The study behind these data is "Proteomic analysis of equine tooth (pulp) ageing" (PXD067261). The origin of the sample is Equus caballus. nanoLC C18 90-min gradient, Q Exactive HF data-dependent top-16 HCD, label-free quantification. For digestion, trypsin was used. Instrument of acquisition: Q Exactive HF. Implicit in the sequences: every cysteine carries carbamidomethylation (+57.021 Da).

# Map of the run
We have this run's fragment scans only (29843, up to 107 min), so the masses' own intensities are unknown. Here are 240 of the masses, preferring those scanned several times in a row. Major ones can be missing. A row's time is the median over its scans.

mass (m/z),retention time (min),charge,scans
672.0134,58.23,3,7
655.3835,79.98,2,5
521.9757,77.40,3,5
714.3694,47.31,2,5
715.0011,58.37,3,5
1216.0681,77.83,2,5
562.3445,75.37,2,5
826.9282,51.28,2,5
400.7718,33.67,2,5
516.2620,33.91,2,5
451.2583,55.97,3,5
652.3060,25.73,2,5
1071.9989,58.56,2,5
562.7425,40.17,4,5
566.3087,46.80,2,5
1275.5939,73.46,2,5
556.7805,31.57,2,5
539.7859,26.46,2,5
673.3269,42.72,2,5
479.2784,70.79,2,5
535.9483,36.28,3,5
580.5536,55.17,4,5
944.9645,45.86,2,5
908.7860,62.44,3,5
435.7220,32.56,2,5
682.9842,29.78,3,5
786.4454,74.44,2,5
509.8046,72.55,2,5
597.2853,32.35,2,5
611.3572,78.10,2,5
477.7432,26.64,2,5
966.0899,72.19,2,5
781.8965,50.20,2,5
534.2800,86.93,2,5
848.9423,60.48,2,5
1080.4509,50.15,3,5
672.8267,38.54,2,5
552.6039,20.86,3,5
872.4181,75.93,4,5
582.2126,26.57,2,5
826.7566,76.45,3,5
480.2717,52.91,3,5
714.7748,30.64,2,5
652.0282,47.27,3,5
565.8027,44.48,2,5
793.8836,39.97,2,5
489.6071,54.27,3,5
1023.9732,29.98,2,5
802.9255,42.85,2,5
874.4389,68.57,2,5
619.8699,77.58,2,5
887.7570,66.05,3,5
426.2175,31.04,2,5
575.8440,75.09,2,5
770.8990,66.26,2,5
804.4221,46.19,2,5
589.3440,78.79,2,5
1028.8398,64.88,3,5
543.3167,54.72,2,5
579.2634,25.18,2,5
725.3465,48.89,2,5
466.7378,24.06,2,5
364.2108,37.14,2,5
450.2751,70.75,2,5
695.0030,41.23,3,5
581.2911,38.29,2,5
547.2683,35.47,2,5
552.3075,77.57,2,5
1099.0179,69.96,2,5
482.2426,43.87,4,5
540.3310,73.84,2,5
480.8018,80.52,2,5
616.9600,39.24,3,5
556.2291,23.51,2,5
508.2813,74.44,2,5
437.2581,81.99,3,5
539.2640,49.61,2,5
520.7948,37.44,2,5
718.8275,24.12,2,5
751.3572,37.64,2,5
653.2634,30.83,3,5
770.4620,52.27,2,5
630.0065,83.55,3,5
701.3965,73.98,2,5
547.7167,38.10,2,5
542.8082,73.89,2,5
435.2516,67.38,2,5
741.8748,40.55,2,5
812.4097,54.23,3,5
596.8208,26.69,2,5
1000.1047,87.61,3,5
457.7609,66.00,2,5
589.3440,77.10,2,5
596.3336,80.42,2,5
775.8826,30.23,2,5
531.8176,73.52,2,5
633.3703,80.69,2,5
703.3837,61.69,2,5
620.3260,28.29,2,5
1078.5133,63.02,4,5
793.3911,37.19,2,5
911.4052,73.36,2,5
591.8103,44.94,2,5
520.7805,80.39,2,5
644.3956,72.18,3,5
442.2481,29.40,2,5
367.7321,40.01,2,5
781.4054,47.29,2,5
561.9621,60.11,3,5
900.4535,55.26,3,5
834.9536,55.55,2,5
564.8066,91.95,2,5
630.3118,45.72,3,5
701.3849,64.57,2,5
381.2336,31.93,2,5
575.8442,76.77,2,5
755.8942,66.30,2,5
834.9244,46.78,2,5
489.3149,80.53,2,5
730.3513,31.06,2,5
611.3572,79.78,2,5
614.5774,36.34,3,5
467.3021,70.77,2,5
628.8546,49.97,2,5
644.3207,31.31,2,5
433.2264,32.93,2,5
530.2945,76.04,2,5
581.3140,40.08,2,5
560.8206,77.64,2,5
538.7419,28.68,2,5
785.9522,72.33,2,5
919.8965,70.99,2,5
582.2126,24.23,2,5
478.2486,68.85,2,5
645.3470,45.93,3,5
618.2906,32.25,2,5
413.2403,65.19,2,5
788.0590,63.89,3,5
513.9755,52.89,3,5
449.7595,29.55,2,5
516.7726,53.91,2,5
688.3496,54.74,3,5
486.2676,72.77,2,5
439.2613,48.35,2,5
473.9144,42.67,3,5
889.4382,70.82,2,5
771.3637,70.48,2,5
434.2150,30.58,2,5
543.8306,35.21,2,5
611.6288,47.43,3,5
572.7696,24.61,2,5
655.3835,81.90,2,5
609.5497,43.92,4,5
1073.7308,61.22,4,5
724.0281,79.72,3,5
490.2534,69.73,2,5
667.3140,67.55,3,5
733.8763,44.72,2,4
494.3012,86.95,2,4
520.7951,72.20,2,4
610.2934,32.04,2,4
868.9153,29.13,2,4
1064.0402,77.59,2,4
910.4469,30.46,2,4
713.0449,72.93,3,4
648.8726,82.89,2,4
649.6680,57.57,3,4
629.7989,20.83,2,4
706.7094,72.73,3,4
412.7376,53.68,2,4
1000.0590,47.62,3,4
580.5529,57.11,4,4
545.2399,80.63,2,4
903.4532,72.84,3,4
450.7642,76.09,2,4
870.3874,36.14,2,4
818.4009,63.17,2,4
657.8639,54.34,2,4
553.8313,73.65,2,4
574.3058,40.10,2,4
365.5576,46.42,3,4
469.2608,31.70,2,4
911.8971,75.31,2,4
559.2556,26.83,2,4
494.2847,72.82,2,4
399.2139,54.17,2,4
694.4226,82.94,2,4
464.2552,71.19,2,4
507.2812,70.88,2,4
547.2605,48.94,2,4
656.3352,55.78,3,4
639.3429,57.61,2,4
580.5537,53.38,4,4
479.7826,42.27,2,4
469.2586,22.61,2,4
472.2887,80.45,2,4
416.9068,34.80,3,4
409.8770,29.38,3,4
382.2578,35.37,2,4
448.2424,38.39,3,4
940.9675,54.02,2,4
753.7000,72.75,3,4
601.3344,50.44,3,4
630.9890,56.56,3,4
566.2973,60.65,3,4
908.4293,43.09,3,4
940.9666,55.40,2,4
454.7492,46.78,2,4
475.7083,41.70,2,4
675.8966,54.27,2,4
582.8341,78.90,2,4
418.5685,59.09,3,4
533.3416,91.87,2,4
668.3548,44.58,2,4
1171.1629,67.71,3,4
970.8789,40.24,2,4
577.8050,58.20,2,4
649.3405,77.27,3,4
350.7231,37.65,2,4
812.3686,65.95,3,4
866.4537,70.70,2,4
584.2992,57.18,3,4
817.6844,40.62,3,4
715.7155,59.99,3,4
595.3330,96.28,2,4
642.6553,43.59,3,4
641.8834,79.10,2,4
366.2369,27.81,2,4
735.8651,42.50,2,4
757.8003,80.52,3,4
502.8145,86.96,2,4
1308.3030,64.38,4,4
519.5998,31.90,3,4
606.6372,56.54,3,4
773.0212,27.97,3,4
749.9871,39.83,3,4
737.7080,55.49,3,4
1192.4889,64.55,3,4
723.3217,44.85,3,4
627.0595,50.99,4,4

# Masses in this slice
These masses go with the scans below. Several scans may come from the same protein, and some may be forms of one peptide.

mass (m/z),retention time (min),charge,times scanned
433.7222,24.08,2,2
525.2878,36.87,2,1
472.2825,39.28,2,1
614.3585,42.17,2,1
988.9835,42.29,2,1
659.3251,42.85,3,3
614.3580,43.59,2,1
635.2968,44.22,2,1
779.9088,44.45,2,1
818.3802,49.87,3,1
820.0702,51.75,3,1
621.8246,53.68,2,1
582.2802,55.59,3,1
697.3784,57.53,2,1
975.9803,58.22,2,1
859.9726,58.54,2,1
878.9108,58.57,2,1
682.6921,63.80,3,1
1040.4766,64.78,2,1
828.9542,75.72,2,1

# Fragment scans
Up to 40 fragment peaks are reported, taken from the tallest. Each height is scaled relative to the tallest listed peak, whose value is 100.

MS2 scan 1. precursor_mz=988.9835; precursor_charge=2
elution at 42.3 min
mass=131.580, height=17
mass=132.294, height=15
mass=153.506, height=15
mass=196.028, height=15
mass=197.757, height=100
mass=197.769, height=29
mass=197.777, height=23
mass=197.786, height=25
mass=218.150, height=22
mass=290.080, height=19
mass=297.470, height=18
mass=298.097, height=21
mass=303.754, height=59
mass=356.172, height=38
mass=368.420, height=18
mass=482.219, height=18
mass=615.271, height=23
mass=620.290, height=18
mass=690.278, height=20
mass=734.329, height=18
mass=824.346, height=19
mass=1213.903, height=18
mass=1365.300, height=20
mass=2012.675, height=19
Suggested sequence: FAHCVITSQVVNSADEAK via the M+1 peak, 90%
Fragment annotation:
- 356.172: b3
- 615.271: b5
- 218.150: y2
- 620.290: y6
- 734.329: y7

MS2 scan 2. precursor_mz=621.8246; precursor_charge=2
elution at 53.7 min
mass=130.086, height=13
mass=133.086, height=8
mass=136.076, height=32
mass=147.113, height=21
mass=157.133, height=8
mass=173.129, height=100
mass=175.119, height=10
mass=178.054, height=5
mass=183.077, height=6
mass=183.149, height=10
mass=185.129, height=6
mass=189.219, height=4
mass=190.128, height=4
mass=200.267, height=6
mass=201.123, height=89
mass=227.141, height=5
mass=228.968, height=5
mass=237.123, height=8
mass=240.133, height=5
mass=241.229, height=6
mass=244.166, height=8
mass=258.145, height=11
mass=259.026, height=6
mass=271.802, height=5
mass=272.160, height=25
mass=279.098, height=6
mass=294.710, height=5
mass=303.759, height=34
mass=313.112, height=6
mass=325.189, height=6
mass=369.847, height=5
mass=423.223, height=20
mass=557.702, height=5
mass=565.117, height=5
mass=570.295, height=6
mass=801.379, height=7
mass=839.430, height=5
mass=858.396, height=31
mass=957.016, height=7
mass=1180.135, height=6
Suggested sequence: SLALGGSSFFEK, 99%
Fragment annotation:
- 173.129: a2
- 201.123: b2
- 858.396: y8
- 272.160: b3
- 147.113: y1
- 423.223: y3
- 130.086: y1-NH3
- 258.145: y2-H2O
- 157.133: internal-LA-CO
- 244.166: a3
- 801.379: y7
- 185.129: internal-LA
- 570.295: y4

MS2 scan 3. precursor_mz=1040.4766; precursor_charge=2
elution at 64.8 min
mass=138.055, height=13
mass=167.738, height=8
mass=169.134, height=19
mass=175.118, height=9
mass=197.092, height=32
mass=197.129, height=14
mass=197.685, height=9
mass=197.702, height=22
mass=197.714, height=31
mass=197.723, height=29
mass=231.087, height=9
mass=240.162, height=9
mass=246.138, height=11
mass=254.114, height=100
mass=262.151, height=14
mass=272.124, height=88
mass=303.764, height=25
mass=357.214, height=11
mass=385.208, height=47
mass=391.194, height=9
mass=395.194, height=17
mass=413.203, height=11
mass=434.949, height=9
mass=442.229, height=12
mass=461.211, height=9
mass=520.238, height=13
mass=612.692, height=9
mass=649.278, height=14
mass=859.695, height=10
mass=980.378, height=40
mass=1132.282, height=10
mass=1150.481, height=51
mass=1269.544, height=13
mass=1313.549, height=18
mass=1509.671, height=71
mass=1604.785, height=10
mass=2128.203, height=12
Suggested sequence: [+42.0106]-ATGLGEPVYGLSEDEEESR, 99%
Fragment annotation:
- 254.114: b3-H2O
- 272.124: b3
- 1509.671: y13
- 1150.481: y10
- 385.208: b4
- 980.378: y8
- 197.092: b2-H2O
- 169.134: internal-PV-CO
- 1313.549: y11
- 649.278: y5
- 197.129: internal-PV
- 262.151: y2
- 520.238: y4
- 442.229: b5
- 357.214: a4
- 175.118: y1
- 391.194: y3

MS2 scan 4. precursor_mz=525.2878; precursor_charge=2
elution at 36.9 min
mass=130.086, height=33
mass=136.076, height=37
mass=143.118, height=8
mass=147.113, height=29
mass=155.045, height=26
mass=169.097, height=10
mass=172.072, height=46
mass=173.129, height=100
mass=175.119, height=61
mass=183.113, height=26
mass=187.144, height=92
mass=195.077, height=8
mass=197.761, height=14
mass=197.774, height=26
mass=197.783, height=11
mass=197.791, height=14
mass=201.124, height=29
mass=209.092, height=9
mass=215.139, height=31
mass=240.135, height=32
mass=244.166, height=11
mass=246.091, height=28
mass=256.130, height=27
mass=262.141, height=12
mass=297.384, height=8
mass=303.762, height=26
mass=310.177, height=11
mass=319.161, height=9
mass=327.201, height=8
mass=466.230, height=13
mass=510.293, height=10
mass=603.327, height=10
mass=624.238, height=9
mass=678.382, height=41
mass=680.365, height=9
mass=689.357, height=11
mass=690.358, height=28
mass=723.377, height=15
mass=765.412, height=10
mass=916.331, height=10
Suggested sequence: GNISPASLYK, 90%
Fragment annotation:
- 172.072: b2
- 678.382: y6
- 136.076: imm Y
- 130.086: y1-NH3
- 147.113: y1
- 256.130: internal-SPA
- 155.045: b2-NH3
- 310.177: y2
- 765.412: y7
- 510.293: y4

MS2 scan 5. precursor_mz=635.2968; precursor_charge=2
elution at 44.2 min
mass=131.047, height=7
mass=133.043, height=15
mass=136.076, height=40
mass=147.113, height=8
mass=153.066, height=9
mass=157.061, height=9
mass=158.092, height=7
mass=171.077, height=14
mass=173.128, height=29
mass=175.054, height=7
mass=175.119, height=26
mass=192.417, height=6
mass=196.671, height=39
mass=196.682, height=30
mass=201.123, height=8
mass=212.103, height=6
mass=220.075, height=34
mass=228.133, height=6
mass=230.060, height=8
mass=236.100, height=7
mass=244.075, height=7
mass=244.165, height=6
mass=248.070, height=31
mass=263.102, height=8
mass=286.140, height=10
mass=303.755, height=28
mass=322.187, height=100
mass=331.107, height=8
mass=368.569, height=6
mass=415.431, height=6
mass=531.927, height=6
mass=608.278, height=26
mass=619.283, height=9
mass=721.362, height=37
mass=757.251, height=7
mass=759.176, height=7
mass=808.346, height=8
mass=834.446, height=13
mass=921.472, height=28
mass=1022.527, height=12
Suggested sequence: CSTSLLNGDFR, 99%
Fragment annotation:
- 322.187: y2
- 721.362: y6
- 220.075: a2
- 248.070: b2
- 173.128: internal-SL-CO
- 921.472: y8
- 175.119: y1
- 608.278: y5
- 133.043: a1
- 834.446: y7
- 1022.527: y9
- 201.123: internal-SL
- 230.060: b2-H2O
- 331.107: b3-H2O
- 263.102: internal-DF
- 158.092: y1-NH3
- 228.133: internal-LN

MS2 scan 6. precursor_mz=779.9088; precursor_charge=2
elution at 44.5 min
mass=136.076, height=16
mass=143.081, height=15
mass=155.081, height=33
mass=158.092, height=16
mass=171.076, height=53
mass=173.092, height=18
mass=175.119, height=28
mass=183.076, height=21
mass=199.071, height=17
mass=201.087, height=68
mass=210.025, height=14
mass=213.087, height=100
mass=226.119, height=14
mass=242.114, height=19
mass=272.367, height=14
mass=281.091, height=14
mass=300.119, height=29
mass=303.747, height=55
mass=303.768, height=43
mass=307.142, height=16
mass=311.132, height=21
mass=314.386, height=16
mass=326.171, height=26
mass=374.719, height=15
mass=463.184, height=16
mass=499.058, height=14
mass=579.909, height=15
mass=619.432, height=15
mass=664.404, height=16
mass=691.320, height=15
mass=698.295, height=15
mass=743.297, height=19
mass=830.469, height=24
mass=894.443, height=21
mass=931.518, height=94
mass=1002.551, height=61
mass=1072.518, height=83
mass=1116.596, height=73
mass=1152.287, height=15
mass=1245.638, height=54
Suggested sequence: EAIENATTNVEVLR, 99%
Fragment annotation:
- 931.518: y8
- 1116.596: y10
- 201.087: b2
- 1002.551: y9
- 1245.638: y11
- 175.119: y1
- 830.469: y7
- 183.076: b2-H2O
- 173.092: a2
- 158.092: y1-NH3

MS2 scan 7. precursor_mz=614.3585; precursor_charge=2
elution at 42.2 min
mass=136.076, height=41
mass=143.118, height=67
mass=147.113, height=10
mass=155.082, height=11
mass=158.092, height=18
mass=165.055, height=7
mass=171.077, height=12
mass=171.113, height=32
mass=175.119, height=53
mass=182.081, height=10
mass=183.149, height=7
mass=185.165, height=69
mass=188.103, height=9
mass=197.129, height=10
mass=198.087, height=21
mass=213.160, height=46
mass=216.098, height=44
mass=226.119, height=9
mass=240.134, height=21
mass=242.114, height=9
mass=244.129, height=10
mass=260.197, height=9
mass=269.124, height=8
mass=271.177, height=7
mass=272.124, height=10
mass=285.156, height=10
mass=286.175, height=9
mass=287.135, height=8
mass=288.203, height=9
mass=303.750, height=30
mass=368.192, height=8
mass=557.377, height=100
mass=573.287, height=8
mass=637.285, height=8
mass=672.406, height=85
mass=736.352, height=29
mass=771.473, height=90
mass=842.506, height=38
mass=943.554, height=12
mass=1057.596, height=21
Suggested sequence: AVNTAVDGVIIR, 99%
Fragment annotation:
- 557.377: y5
- 771.473: y7
- 672.406: y6
- 185.165: internal-VI-CO
- 143.118: a2
- 175.119: y1
- 213.160: internal-VI
- 216.098: internal-NT
- 842.506: y8
- 171.113: b2
- 198.087: internal-NT-H2O
- 1057.596: y10
- 158.092: y1-NH3
- 943.554: y9
- 272.124: internal-VDG
- 285.156: b3
- 188.103: internal-NT-CO
- 288.203: y2
- 269.124: internal-NTA-H2O
- 287.135: internal-NTA
- 368.192: b4-H2O
- 271.177: y2-NH3

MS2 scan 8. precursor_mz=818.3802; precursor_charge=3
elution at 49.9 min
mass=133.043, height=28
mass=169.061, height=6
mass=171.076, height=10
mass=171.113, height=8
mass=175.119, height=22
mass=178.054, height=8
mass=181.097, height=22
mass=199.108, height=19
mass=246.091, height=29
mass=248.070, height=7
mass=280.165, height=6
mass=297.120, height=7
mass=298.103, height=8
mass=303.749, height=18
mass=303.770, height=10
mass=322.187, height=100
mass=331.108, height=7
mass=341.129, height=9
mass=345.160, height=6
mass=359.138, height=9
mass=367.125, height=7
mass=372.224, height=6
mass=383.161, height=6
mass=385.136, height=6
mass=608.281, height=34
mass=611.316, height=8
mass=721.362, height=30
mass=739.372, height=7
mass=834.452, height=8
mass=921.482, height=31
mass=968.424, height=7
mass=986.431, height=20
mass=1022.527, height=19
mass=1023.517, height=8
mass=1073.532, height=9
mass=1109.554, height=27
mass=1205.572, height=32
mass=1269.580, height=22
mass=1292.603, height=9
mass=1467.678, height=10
Against scan 5, the neutral mass is about 1183.54 Da heavier. The peaks in common include that scan's y1, y2, y5, y6, y7, y8 and y9.
Suggested sequence: PTVGQQQSCPTCSTSLLNGDFR, 99%
Fragment annotation:
- 322.187: y2
- 608.281: y5
- 921.482: y8
- 721.362: y6
- 133.043: imm C(cam)
- 1109.554: y10
- 181.097: b2-H2O
- 1269.580: y11
- 175.119: y1
- 986.431: b9
- 199.108: b2
- 1022.527: y9
- 1467.678: y13
- 359.138: internal-CPT
- 341.129: internal-CPT-H2O
- 834.452: y7
- 171.113: a2
- 611.316: b6
- 739.372: b7
- 968.424: b9-H2O
- 248.070: internal-SC
- 280.165: b3-H2O

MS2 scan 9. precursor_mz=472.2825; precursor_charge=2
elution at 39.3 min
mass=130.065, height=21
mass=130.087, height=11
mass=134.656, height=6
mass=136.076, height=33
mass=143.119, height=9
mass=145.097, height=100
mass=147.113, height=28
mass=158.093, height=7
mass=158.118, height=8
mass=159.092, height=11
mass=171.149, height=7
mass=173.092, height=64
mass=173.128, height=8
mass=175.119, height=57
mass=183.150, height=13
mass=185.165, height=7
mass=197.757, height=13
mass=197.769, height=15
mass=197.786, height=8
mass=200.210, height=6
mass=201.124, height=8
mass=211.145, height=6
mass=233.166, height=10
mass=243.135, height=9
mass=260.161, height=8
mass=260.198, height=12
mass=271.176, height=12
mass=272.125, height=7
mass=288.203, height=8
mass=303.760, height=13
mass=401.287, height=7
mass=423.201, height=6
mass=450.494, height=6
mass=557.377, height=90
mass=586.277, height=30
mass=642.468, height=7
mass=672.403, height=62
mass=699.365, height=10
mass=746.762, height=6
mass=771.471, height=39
Against scan 7, this peptide measures about 284.15 Da lighter. Recurring here: that scan's y1, y2, y5, y6 and y7.
Suggested sequence: TAVDGVIIR, 99%
Fragment annotation:
- 145.097: a2
- 557.377: y5
- 173.092: b2
- 672.403: y6
- 175.119: y1
- 771.471: y7
- 271.176: y2-NH3
- 288.203: y2
- 401.287: y3
- 272.125: internal-VDG
- 158.093: y1-NH3

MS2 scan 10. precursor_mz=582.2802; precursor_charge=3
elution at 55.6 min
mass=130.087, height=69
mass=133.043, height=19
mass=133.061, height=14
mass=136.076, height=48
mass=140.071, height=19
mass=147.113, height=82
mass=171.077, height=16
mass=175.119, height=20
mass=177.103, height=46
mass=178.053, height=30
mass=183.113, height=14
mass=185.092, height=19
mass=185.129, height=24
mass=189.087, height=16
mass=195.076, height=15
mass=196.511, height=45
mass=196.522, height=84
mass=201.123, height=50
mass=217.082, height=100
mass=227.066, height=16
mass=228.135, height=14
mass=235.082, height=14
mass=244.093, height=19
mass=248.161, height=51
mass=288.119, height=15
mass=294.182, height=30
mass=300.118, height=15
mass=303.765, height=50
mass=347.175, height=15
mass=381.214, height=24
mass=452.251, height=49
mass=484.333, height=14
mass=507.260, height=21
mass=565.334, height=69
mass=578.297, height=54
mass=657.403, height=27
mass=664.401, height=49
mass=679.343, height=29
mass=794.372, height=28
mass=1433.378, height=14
Suggested sequence: AAFGLSEAGFDTACVTK, 90%
Fragment annotation:
- 147.113: y1
- 130.087: y1-NH3
- 578.297: y5
- 248.161: y2
- 679.343: y6
- 794.372: y7
- 507.260: y4
- 133.043: imm C(cam)
- 347.175: b4
- 288.119: internal-SEA

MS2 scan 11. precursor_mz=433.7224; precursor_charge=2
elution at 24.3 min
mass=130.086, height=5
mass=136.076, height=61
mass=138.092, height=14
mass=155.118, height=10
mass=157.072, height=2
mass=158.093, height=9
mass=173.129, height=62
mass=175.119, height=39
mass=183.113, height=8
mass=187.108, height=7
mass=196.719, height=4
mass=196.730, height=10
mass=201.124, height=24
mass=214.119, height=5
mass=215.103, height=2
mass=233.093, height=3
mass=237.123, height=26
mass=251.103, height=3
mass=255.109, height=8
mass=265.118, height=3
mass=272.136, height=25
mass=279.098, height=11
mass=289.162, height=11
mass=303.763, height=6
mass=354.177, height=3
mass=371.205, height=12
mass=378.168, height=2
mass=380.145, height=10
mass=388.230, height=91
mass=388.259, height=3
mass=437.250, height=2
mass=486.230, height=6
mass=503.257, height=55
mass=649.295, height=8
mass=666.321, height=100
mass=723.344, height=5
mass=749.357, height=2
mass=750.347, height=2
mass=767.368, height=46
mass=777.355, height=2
Suggested sequence: VTYDVNR, 99%
Fragment annotation:
- 666.321: y5
- 388.230: y3
- 173.129: a2
- 136.076: imm Y
- 503.257: y4
- 767.368: y6
- 175.119: y1
- 237.123: internal-TY-CO
- 272.136: y2-NH3
- 201.124: b2
- 371.205: y3-NH3
- 279.098: internal-YD
- 289.162: y2
- 380.145: internal-TYD
- 158.093: y1-NH3
- 649.295: y5-NH3
- 183.113: b2-H2O
- 187.108: internal-DV-CO
- 486.230: y4-NH3
- 214.119: internal-VN
- 251.103: internal-YD-CO
- 265.118: internal-TY
- 749.357: y6-H2O
- 378.168: internal-YDV
- 215.103: internal-DV
- 750.347: y6-NH3

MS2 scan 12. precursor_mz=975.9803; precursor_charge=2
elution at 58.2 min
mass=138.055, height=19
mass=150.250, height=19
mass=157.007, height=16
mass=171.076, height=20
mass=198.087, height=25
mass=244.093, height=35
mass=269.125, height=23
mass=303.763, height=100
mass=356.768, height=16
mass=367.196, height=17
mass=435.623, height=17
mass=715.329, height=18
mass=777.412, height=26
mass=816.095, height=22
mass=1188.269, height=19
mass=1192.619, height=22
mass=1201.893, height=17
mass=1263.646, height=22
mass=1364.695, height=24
Suggested sequence: EGGADGVTATNTVSGLMELK via the M+1 peak, 90%
Fragment annotation:
- 244.093: b3
- 777.412: y7
- 1364.695: y13
- 1192.619: y11
- 1263.646: y12

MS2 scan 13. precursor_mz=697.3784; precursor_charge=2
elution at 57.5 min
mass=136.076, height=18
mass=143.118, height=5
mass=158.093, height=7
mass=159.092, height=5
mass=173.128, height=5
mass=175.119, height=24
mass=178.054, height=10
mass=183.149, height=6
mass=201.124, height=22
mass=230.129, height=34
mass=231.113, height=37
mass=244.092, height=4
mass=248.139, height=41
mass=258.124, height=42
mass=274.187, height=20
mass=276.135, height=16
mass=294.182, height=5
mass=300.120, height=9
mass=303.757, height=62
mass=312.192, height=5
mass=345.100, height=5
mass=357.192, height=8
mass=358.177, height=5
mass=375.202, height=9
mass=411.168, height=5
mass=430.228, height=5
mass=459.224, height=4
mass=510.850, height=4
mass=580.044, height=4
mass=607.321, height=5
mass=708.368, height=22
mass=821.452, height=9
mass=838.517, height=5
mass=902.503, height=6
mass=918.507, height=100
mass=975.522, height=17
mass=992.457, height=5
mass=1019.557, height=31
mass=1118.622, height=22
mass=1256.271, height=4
Suggested sequence: QFVTPLTSMTIR, 99%
Fragment annotation:
- 918.507: y8
- 258.124: b2-H2O
- 248.139: a2
- 1019.557: y9
- 175.119: y1
- 1118.622: y10
- 201.124: internal-VT
- 708.368: y6
- 276.135: b2
- 821.452: y7
- 375.202: b3
- 357.192: b3-H2O
- 158.093: y1-NH3
- 312.192: internal-TPL
- 294.182: internal-TPL-H2O
- 358.177: b3-NH3
- 607.321: y5
- 173.128: internal-VT-CO
- 459.224: b4-NH3

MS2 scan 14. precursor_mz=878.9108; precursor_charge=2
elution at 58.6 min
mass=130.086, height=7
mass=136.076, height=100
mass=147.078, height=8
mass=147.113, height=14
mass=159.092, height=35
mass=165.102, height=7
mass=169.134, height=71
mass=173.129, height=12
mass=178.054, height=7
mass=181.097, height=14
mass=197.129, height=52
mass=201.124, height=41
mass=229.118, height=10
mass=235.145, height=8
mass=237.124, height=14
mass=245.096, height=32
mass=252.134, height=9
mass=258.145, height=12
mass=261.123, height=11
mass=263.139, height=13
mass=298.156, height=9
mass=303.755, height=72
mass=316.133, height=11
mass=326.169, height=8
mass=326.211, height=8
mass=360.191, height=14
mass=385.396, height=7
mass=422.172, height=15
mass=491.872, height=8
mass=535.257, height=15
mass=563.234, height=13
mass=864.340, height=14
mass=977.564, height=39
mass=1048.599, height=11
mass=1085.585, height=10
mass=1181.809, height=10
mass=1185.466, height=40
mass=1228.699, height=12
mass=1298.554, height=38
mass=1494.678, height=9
Suggested sequence: VYPVLGTYWDNCNR, 90%
Fragment annotation:
- 136.076: imm Y
- 1185.466: y9
- 1298.554: y10
- 159.092: imm W
- 864.340: y6
- 360.191: b3
- 563.234: y4
- 263.139: b2
- 1494.678: y12
- 235.145: a2

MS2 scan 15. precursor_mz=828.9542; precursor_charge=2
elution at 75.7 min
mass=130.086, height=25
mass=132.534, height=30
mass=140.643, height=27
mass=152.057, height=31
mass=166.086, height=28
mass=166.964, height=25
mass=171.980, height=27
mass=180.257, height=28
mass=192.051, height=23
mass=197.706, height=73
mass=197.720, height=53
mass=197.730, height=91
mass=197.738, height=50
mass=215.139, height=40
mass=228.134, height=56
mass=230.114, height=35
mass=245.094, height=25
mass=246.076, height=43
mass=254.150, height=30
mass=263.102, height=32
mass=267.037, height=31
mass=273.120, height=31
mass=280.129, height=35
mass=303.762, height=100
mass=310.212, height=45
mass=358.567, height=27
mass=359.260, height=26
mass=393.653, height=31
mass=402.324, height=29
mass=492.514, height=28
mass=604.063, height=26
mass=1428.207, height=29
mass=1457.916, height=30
Suggested sequence: no peptide assigned

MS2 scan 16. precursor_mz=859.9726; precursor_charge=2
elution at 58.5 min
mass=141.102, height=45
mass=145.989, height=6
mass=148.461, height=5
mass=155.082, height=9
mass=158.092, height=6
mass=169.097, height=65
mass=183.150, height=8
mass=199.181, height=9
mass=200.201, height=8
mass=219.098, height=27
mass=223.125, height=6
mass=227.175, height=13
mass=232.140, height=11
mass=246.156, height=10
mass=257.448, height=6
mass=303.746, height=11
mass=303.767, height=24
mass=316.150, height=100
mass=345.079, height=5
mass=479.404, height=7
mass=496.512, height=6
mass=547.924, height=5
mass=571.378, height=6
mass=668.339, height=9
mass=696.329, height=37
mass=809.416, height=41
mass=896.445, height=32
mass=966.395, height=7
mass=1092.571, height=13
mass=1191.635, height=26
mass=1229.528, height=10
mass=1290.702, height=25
Suggested sequence: ASALSEHISPVVVIPAE, 99%
Fragment annotation:
- 316.150: y3
- 169.097: internal-PA
- 141.102: internal-PA-CO
- 809.416: b8
- 696.329: b7
- 896.445: b9
- 219.098: y2
- 1191.635: b12
- 1290.702: b13
- 1092.571: b11
- 668.339: a7

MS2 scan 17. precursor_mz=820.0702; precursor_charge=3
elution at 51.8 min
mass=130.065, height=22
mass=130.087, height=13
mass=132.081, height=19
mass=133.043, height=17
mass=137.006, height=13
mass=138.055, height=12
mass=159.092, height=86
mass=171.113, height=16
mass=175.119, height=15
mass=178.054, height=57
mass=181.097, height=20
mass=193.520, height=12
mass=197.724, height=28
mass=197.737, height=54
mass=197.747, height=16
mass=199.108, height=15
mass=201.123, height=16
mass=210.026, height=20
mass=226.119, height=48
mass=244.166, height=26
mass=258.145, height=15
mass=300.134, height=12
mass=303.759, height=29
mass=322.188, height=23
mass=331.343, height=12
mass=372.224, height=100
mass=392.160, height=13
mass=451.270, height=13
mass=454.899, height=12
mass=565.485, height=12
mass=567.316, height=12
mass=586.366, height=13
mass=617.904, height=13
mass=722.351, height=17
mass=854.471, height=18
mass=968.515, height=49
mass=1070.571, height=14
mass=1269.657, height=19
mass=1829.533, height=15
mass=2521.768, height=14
Suggested sequence: unidentified

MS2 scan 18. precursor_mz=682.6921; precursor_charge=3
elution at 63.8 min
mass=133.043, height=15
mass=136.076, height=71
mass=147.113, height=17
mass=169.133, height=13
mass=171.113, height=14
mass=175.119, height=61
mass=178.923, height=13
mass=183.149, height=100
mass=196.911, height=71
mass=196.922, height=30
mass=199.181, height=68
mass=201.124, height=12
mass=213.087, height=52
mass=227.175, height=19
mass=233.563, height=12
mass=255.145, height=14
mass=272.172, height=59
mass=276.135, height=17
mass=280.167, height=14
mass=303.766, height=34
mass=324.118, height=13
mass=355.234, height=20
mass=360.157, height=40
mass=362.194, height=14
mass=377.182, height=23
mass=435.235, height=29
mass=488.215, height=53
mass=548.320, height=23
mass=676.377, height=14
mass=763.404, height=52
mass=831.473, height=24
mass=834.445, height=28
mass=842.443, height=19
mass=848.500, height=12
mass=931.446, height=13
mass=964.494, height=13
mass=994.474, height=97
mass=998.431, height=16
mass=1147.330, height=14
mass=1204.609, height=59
Suggested sequence: LLQPDFQPICASQLYPR, 90%
Fragment annotation:
- 994.474: y8
- 136.076: imm Y
- 199.181: a2
- 175.119: y1
- 1204.609: y10
- 272.172: y2
- 488.215: internal-QPDF
- 213.087: internal-PD
- 763.404: y6
- 360.157: internal-PDF
- 435.235: y3
- 834.445: y7
- 548.320: y4
- 355.234: b3
- 842.443: b7
- 227.175: b2
- 276.135: internal-FQ
- 133.043: imm C(cam)
- 255.145: y2-NH3
- 676.377: y5

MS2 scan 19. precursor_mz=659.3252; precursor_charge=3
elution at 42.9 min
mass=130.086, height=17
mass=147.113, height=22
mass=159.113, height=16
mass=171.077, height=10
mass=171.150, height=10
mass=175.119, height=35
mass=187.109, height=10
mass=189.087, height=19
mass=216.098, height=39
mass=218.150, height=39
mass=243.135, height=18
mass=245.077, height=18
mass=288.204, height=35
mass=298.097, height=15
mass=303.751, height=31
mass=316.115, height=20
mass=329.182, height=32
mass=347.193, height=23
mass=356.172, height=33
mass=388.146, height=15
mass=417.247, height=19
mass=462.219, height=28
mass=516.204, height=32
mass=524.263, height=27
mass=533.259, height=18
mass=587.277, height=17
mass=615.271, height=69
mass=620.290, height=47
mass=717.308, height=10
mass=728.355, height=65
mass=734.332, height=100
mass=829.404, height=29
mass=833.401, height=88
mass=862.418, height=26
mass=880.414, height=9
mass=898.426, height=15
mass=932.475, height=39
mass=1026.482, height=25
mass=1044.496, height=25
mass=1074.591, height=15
Suggested sequence: FAHCVITSQVVNSADEAK, 99%
Fragment annotation:
- 734.332: y7
- 833.401: y8
- 615.271: b5
- 728.355: b6
- 620.290: y6
- 932.475: y9
- 216.098: internal-SQ
- 218.150: y2
- 356.172: b3
- 329.182: y3-H2O
- 516.204: b4
- 829.404: b7
- 462.219: y4
- 1044.496: b9
- 1026.482: b9-H2O
- 347.193: y3
- 147.113: y1
- 316.115: internal-ADE
- 189.087: internal-TS
- 533.259: y5
- 245.077: internal-DE
- 130.086: y1-NH3
- 587.277: a5
- 298.097: internal-HC
- 898.426: b8-H2O
- 388.146: internal-NSAD
- 717.308: y7-NH3
- 171.077: internal-TS-H2O

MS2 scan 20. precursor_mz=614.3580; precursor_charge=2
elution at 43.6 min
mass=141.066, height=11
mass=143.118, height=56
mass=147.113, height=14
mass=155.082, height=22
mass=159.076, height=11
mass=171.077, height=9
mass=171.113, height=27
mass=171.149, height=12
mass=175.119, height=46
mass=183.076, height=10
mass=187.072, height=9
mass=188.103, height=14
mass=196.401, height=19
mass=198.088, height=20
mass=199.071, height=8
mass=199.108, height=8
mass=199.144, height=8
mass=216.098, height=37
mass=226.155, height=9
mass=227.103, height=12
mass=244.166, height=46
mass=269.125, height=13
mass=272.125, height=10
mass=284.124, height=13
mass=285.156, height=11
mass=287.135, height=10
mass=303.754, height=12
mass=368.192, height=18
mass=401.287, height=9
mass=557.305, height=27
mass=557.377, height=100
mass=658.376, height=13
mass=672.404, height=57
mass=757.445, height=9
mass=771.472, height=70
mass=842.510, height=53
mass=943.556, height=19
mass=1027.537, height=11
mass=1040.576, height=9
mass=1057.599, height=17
The same precursor as scan 7. The peaks in common include scan 7's b3, y1, y5, y6, y7, y8, y9 and y10.
Suggested sequence: AVNTAVDGVIIR, 99%
Fragment annotation:
- 557.377: y5
- 771.472: y7
- 672.404: y6
- 143.118: a2
- 842.510: y8
- 175.119: y1
- 216.098: internal-NT
- 171.113: b2
- 198.088: internal-NT-H2O
- 943.556: y9
- 368.192: b4-H2O
- 1057.599: y10
- 188.103: internal-NT-CO
- 269.125: internal-NTA-H2O
- 285.156: b3
- 287.135: internal-NTA
- 272.125: internal-VDG
- 1040.576: y10-NH3
- 401.287: y3

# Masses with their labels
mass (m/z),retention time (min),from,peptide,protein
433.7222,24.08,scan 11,VTYDVNR,ITIH1
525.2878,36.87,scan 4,GNISPASLYK,CD163
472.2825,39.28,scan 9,TAVDGVIIR,ITIH1
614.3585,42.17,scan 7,AVNTAVDGVIIR,ITIH1
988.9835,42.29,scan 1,FAHCVITSQVVNSADEAK via the M+1 peak,ITIH1
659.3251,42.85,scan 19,FAHCVITSQVVNSADEAK,ITIH1
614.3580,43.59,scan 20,AVNTAVDGVIIR,ITIH1
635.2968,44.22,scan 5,CSTSLLNGDFR,ITIH1
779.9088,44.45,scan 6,EAIENATTNVEVLR,a variant or close relative of CHMP4B
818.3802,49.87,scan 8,PTVGQQQSCPTCSTSLLNGDFR,ITIH1
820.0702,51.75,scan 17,unlabelled,-
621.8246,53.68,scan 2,SLALGGSSFFEK,TGFB1I1
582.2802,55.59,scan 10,AAFGLSEAGFDTACVTK,SDHA
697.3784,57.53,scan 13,QFVTPLTSMTIR,ITIH1
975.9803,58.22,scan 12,EGGADGVTATNTVSGLMELK via the M+1 peak,DPYD
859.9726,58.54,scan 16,ASALSEHISPVVVIPAE,HIP1
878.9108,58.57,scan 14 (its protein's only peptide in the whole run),VYPVLGTYWDNCNR,TINAGL1 (rests on one peptide)
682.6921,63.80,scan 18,LLQPDFQPICASQLYPR,DCTN4
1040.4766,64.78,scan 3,[+42.0106]-ATGLGEPVYGLSEDEEESR,NEDD4L
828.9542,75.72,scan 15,unlabelled,-

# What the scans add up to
- Scans 1, 5, 7, 8, 9, 11, 13, 19 and 20: 7 peptides of Inter-alpha-trypsin inhibitor heavy chain H1 (ITIH1, A0A9L0S1S1). These scans cover residues 42-53, 65-82, 235-263 and 600-611 of its 908 residues.